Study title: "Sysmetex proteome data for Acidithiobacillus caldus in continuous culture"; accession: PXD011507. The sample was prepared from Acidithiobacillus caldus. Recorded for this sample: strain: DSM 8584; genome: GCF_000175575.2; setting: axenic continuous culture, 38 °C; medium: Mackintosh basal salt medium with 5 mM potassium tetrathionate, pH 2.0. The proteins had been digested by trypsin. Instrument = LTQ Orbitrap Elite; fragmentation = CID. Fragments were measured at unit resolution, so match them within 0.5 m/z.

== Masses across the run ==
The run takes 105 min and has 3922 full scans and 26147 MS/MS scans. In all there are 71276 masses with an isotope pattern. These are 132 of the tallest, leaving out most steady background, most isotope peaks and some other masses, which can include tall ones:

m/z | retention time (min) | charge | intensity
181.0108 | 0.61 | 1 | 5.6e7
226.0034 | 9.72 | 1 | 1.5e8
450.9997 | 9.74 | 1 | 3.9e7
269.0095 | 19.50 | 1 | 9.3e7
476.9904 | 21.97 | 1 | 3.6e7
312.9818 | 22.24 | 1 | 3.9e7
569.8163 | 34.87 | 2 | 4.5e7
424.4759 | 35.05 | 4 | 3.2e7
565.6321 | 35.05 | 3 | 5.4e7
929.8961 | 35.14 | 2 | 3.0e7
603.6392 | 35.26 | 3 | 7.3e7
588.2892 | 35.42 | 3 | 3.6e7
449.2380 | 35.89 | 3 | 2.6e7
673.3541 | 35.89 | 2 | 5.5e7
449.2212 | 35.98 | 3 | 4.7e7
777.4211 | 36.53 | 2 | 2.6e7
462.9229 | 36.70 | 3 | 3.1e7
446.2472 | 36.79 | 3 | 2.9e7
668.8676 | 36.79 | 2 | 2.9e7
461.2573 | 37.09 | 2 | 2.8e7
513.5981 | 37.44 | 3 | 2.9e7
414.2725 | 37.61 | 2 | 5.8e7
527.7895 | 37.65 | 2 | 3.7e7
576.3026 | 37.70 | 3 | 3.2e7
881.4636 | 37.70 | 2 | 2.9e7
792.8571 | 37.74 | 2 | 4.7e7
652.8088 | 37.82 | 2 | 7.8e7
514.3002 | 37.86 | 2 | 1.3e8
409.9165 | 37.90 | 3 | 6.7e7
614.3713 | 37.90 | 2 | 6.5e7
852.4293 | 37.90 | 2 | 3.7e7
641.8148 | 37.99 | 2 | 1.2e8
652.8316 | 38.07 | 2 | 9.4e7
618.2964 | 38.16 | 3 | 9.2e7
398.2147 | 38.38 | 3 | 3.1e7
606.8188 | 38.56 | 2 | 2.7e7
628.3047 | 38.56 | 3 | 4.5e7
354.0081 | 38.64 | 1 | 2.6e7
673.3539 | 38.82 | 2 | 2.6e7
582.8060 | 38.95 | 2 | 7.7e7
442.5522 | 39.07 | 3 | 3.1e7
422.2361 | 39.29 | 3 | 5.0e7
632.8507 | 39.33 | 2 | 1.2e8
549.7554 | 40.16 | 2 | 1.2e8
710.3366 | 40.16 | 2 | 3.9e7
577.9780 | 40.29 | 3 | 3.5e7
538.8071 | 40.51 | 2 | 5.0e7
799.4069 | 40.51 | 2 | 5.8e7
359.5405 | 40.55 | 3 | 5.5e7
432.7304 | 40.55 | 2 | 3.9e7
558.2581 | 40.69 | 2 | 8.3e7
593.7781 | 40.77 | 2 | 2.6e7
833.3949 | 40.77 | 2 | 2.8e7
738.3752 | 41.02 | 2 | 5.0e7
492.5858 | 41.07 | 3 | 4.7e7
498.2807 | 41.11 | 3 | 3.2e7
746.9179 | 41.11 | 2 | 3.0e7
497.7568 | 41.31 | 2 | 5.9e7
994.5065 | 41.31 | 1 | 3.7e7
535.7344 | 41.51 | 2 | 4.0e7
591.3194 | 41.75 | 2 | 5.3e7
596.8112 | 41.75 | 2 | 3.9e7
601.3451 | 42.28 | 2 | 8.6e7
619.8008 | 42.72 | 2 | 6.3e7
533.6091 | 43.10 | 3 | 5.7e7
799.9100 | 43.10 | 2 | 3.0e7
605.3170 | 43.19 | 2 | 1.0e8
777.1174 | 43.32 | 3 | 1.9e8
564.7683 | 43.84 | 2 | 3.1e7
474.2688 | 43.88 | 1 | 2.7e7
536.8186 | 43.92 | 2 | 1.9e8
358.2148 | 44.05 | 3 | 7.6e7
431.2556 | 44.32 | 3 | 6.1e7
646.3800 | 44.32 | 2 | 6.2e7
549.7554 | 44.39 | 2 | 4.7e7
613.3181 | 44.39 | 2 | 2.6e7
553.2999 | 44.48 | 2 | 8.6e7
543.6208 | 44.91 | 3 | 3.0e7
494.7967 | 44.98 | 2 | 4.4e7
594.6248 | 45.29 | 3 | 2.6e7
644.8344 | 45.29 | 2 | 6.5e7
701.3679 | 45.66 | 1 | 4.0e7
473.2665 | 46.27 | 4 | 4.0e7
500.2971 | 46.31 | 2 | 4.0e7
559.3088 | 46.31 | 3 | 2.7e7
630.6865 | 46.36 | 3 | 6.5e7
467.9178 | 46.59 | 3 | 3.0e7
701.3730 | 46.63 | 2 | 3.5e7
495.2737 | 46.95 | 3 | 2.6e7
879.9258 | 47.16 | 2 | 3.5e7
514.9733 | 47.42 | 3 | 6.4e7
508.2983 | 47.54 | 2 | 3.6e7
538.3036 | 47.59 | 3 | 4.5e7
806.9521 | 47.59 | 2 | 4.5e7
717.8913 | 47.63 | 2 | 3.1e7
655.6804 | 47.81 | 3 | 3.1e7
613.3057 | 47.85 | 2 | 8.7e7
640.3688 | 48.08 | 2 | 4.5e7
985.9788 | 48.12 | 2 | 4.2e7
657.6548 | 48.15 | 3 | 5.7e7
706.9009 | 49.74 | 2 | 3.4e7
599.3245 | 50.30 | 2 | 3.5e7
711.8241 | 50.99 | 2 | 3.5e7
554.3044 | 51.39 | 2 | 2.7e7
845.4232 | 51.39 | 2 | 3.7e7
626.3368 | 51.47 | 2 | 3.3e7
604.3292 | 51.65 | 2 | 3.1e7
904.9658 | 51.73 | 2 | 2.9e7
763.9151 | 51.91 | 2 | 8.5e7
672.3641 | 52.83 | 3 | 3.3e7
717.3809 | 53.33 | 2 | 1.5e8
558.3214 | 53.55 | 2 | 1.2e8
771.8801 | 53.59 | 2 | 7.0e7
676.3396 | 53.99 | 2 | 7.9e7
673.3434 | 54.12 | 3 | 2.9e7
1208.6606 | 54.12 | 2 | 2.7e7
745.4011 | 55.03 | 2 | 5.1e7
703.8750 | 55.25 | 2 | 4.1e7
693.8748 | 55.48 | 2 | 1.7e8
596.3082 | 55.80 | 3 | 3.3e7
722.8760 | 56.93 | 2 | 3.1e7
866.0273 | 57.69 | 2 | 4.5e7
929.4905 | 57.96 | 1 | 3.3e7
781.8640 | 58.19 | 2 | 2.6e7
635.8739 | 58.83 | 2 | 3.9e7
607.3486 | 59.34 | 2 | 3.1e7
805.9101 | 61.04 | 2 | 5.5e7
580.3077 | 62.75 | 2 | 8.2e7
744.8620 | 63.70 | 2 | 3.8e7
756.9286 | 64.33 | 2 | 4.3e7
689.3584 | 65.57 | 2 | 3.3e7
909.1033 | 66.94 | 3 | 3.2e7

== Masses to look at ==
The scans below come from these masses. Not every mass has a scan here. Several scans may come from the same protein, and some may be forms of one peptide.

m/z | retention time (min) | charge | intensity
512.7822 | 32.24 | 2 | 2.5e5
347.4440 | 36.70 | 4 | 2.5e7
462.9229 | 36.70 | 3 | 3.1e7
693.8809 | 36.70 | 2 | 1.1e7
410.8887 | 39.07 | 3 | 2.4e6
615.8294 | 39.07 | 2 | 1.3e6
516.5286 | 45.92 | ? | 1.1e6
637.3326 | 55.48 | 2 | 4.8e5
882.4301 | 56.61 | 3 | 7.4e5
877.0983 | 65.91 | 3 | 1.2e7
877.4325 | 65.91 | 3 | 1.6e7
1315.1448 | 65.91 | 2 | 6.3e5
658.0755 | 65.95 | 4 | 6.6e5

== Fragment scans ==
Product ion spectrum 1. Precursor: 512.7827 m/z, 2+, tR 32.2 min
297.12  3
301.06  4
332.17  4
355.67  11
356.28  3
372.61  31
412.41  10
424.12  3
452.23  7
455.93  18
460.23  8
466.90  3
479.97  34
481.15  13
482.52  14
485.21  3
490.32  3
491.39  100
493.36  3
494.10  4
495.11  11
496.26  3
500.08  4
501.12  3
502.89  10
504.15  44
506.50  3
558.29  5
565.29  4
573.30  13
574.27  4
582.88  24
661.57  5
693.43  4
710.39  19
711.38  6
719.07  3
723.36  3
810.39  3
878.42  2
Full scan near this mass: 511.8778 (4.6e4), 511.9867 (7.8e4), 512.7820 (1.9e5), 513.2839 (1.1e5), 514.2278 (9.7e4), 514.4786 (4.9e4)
Matches:
#1 (carb)-ASLHIQGGAK [leaning, 80%]
From: Type I glyceraldehyde-3-phosphate dehydrogenase (BAE27_14765, A0A1E7YJ75), if the peptide is right
Peak labels:
* 297.12 = b3-18
* 332.17 = y4
* 355.67 = y7^2+
* 412.41 = y8^2+
* 424.12 = a4
* 452.23 = b4
* 455.93 = y9^2+
* 460.23 = y5
* 504.15 = precursor-18^2+
* 565.29 = b5
* 573.30 = y6
* 574.27 = y6 13C
* 710.39 = y7
* 711.38 = y7 13C
* 878.42 = b9

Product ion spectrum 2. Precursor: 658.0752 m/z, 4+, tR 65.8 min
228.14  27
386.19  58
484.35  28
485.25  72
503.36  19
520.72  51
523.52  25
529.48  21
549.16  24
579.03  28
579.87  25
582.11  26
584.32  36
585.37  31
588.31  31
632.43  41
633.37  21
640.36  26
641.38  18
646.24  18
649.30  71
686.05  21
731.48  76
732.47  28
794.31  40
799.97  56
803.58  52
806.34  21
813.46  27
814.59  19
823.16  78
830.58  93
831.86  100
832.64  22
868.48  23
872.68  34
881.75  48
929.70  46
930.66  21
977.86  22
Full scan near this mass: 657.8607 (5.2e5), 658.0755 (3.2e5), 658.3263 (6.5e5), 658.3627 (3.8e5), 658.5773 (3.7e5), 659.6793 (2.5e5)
Matches:
#1 TLNDLTPIVGGTMNTIHSMTNDQR [tentative, 60%]
From: Type I glyceraldehyde-3-phosphate dehydrogenase (BAE27_14765, A0A1E7YJ75), if the peptide is right
Peak labels:
* 484.35 = b9^2+
* 588.31 = y16^3+
* 640.36 = b6-18
* 803.58 = y14^2+
* 831.86 = y15^2+
* 868.48 = b8
* 881.75 = y16^2+

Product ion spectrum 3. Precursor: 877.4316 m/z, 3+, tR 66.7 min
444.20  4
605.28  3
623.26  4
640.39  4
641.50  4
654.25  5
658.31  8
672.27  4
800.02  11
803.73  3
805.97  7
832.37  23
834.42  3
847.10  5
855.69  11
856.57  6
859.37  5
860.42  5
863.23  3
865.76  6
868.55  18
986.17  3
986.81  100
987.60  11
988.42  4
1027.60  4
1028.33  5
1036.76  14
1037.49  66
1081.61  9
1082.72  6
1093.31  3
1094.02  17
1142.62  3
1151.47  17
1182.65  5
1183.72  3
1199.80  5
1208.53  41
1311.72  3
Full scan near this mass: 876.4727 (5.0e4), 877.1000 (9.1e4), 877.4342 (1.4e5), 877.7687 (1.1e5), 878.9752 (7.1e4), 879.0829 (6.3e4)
Matches:
#1 TLNDLTPIVGGTMN(deam)TIHSMTNDQR [tentative, 55%]
#2 TLNDLTPIVGGTMNTIHSMTN(deam)DQR [doubtful, 15%]
#3 TLNDLTPIVGGTMNTIHSMTNDQ(deam)R [doubtful, 10%]
From: Type I glyceraldehyde-3-phosphate dehydrogenase (BAE27_14765, A0A1E7YJ75), if the peptide is right
Peak labels (top candidate):
* 444.20 = b4
* 640.39 = b6-18
* 658.31 = b6
* 832.37 = y15^2+
* 834.42 = y7-17
* 868.55 = b8
* 986.81 = y18^2+
* 1037.49 = y19^2+
* 1081.61 = b11
* 1082.72 = b11 13C
* 1094.02 = y20^2+
* 1142.62 = y21-18^2+
* 1151.47 = y21^2+
* 1182.65 = b12
* 1183.72 = b12 13C
* 1208.53 = y22^2+

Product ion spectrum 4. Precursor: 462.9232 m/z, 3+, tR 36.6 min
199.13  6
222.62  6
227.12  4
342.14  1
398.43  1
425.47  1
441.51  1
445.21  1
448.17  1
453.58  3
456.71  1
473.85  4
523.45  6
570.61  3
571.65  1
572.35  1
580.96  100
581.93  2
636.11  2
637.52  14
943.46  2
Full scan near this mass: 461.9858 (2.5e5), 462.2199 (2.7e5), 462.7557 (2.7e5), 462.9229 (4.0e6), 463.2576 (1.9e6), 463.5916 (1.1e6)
Matches:
#1 IIDVYHSDLRR [confident, 99%]
From: Type I glyceraldehyde-3-phosphate dehydrogenase (BAE27_14765, A0A1E7YJ75)
Peak labels:
* 199.13 = a2
* 222.62 = y3^2+
* 227.12 = b2
* 473.85 = y7^2+
* 523.45 = y8^2+
* 580.96 = y9^2+
* 637.52 = y10^2+
* 943.46 = b8

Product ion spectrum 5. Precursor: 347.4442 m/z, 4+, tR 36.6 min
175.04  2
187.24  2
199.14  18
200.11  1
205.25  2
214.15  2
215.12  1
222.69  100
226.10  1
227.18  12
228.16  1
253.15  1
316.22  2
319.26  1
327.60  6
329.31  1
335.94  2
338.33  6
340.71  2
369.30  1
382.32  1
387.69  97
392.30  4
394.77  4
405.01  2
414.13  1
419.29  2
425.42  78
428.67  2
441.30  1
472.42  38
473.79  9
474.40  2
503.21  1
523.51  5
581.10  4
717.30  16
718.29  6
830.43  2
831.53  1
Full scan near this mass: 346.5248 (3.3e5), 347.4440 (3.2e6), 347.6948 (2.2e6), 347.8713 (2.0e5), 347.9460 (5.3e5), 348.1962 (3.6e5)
Same neutral mass as scan 4, at another charge and at about the same time. The peaks in common include that scan's b2, y3^2+, y7^2+, y8^2+ and y9^2+.
Matches:
#1 IIDVYHSDLRR [confident, 99%]
From: Type I glyceraldehyde-3-phosphate dehydrogenase (BAE27_14765, A0A1E7YJ75)
Peak labels:
* 175.04 = y1
* 199.14 = a2
* 222.69 = y3^2+
* 227.18 = b2
* 387.69 = y9^3+
* 392.30 = y6^2+
* 425.42 = y10^3+
* 472.42 = b8^2+
* 473.79 = y7^2+
* 523.51 = y8^2+
* 581.10 = y9^2+

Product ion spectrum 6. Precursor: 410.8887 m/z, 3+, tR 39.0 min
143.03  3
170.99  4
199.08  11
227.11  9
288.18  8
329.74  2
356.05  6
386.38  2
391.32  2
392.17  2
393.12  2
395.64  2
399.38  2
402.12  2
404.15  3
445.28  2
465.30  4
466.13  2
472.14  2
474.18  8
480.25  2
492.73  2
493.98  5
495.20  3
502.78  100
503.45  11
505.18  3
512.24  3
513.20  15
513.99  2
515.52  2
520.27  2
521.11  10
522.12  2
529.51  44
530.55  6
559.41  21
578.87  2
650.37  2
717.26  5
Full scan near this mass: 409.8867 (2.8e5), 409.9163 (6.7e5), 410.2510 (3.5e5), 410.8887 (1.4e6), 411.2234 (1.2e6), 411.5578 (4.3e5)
Against scan 5, the neutral mass is about 156.10 Da lighter. Shared peaks include that scan's b2. Shifted by that mass, divided by the ion's charge: that scan's y7^2+ to 395.64 (y6^2+ here), y8^2+ to 445.28 (y7^2+ here), y9^2+ to 502.78 (y8^2+ here).
Matches:
#1 IIDVYHSDLR [confident, 99%]
From: Type I glyceraldehyde-3-phosphate dehydrogenase (BAE27_14765, A0A1E7YJ75)
Peak labels:
* 199.08 = a2
* 227.11 = b2
* 288.18 = y2
* 395.64 = y6^2+
* 445.28 = y7^2+
* 502.78 = y8^2+
* 559.41 = y9^2+

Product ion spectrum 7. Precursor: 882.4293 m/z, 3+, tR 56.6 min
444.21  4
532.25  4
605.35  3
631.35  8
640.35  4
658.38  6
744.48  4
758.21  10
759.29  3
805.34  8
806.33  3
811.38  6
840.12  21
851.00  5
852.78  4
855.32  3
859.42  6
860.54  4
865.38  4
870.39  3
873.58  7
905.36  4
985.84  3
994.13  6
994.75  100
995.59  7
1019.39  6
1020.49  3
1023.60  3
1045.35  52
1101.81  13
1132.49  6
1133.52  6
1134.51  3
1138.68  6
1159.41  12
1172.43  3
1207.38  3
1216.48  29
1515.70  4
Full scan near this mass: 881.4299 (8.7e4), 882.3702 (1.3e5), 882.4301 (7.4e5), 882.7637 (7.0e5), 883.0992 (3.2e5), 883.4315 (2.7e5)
Matches:
#1 TLNDLTPIVGGTMNTIHSM(ox)TNDQR [tentative, 50%]
#2 TLNDLTPIVGGTM(ox)NTIHSMTNDQR [doubtful, 35%]
From: Type I glyceraldehyde-3-phosphate dehydrogenase (BAE27_14765, A0A1E7YJ75)
Peak labels (top candidate):
* 444.21 = b4
* 532.25 = y4
* 640.35 = b6-18
* 658.38 = b6
* 840.12 = y15^2+
* 994.75 = y18^2+
* 1045.35 = y19^2+
* 1101.81 = y20^2+
* 1159.41 = y21^2+
* 1216.48 = y22^2+

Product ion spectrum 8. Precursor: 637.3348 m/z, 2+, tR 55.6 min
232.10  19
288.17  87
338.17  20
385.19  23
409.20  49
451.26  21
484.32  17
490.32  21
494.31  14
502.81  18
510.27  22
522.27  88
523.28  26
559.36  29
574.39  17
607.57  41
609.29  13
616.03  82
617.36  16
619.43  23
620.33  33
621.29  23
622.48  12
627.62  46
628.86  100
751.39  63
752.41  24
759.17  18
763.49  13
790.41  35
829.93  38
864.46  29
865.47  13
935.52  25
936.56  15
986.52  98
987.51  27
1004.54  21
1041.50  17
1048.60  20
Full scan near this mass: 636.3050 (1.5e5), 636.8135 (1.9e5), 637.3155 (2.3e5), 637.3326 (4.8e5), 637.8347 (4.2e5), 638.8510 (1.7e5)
Relative to scan 6, this peptide measures about 43.01 Da heavier. Recurring here: scan 6's y2, y8^2+ and y9^2+.
Matches:
#1 (carb)-IIDVYHSDLR [fairly confident, 85%]
From: Type I glyceraldehyde-3-phosphate dehydrogenase (BAE27_14765, A0A1E7YJ75)
Peak labels:
* 288.17 = y2
* 385.19 = b3
* 484.32 = b4
* 490.32 = y4
* 502.81 = y8^2+
* 559.36 = y9^2+
* 619.43 = a5
* 790.41 = y6
* 986.52 = b8
* 1004.54 = y8

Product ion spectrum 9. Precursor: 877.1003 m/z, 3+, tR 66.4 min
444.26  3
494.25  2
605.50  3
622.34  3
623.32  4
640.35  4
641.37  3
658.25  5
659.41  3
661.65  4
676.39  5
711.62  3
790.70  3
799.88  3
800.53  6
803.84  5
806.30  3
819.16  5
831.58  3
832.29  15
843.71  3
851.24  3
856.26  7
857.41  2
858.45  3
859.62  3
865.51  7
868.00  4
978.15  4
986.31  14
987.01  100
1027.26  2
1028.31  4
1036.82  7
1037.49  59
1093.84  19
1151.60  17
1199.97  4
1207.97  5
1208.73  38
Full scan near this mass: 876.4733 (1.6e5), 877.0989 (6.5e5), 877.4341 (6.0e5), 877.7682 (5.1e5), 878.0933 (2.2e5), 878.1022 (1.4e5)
Matches:
#1 TLNDLTPIVGGTMNTIHSMTNDQR [fairly confident, 90%]
From: Type I glyceraldehyde-3-phosphate dehydrogenase (BAE27_14765, A0A1E7YJ75)
Peak labels:
* 444.26 = b4
* 658.25 = b6
* 832.29 = y15^2+
* 851.24 = y7
* 986.31 = y18^2+
* 1037.49 = y19^2+
* 1093.84 = y20^2+
* 1207.97 = y22^2+

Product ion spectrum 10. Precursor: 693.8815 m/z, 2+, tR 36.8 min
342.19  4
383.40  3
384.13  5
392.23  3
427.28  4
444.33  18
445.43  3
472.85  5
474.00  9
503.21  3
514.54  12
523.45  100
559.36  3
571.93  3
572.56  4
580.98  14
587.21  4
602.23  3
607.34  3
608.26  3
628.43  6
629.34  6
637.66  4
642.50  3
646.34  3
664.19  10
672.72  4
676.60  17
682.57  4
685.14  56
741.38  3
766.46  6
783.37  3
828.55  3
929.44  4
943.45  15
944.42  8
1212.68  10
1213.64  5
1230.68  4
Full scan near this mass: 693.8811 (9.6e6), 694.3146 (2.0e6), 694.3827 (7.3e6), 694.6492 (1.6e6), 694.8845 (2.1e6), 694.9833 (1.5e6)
The same neutral mass as scan 4, at another charge and at about the same time. Recurring here: scan 4's b8, y7^2+, y8^2+ and y9^2+.
Matches:
#1 IIDVYHSDLRR [confident, 99%]
From: Type I glyceraldehyde-3-phosphate dehydrogenase (BAE27_14765, A0A1E7YJ75)
Peak labels:
* 342.19 = b3
* 392.23 = y6^2+
* 427.28 = y3-17
* 444.33 = y3
* 445.43 = y3 13C
* 474.00 = y7^2+
* 514.54 = y8-18^2+
* 523.45 = y8^2+
* 559.36 = y4
* 580.98 = y9^2+
* 646.34 = y5
* 685.14 = precursor-18^2+
* 741.38 = b6
* 766.46 = y6-17
* 783.37 = y6
* 828.55 = b7
* 929.44 = y7-17
* 943.45 = b8
* 944.42 = b8 13C
* 1212.68 = b10
* 1213.64 = b10 13C

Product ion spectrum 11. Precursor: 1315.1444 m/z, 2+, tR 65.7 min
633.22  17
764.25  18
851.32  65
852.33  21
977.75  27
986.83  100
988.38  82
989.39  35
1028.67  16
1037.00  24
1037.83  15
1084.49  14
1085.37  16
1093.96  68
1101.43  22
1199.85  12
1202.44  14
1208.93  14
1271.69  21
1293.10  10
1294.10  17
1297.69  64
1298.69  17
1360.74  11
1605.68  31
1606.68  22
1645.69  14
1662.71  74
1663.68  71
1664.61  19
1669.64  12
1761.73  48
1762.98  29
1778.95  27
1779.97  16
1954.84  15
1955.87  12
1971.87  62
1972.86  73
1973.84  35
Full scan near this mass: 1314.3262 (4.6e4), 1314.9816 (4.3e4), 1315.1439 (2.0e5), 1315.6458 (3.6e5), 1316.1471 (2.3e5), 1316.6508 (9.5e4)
Same neutral mass as scan 9, in a different charge state. Recurring here: scan 9's y7, y19^2+ and y20^2+.
Matches:
#1 TLNDLTPIVGGTMNTIHSMTNDQR [confident, 99%]
From: Type I glyceraldehyde-3-phosphate dehydrogenase (BAE27_14765, A0A1E7YJ75)
Peak labels:
* 633.22 = y5
* 764.25 = y6
* 851.32 = y7
* 852.33 = y7 13C
* 986.83 = y18^2+
* 988.38 = y8
* 989.39 = y8 13C
* 1037.00 = y19^2+
* 1084.49 = y9-17 or y20-18^2+
* 1093.96 = y20^2+
* 1101.43 = y9
* 1202.44 = y10
* 1605.68 = y14
* 1606.68 = y14 13C
* 1645.69 = y15-17
* 1662.71 = y15
* 1663.68 = y15 13C
* 1761.73 = y16
* 1778.95 = b17
* 1779.97 = b17 13C
* 1954.84 = y18-17
* 1955.87 = y18-17 13C
* 1971.87 = y18
* 1972.86 = y18 13C

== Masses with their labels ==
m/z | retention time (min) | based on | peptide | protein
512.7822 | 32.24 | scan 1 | (carb)-ASLHIQGGAK (uncertain) | Type I glyceraldehyde-3-phosphate dehydrogenase (A0A1E7YJ75), if the peptide is right
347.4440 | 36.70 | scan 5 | IIDVYHSDLRR | Type I glyceraldehyde-3-phosphate dehydrogenase (A0A1E7YJ75)
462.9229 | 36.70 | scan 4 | IIDVYHSDLRR | Type I glyceraldehyde-3-phosphate dehydrogenase (A0A1E7YJ75)
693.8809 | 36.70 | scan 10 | IIDVYHSDLRR | Type I glyceraldehyde-3-phosphate dehydrogenase (A0A1E7YJ75)
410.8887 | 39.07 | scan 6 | IIDVYHSDLR | Type I glyceraldehyde-3-phosphate dehydrogenase (A0A1E7YJ75)
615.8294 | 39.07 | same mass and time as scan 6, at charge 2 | IIDVYHSDLR | Type I glyceraldehyde-3-phosphate dehydrogenase (A0A1E7YJ75)
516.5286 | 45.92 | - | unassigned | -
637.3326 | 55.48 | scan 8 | (carb)-IIDVYHSDLR | Type I glyceraldehyde-3-phosphate dehydrogenase (A0A1E7YJ75)
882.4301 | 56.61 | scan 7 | TLNDLTPIVGGTMNTIHSM(ox)TNDQR (site uncertain) | Type I glyceraldehyde-3-phosphate dehydrogenase (A0A1E7YJ75)
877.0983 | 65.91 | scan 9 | TLNDLTPIVGGTMNTIHSMTNDQR | Type I glyceraldehyde-3-phosphate dehydrogenase (A0A1E7YJ75)
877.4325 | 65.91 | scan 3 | TLNDLTPIVGGTMN(deam)TIHSMTNDQR (uncertain) | Type I glyceraldehyde-3-phosphate dehydrogenase (A0A1E7YJ75), if the peptide is right
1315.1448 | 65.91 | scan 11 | TLNDLTPIVGGTMNTIHSMTNDQR | Type I glyceraldehyde-3-phosphate dehydrogenase (A0A1E7YJ75)
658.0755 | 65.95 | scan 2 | TLNDLTPIVGGTMNTIHSMTNDQR (uncertain) | Type I glyceraldehyde-3-phosphate dehydrogenase (A0A1E7YJ75), if the peptide is right

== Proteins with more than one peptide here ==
- Scans 4, 5, 6, 7, 8, 9, 10 and 11: 3 peptides of Type I glyceraldehyde-3-phosphate dehydrogenase (BAE27_14765, A0A1E7YJ75). These scans cover residues 167-201 of its 338 residues. Scans 1, 2 and 3 may belong here too.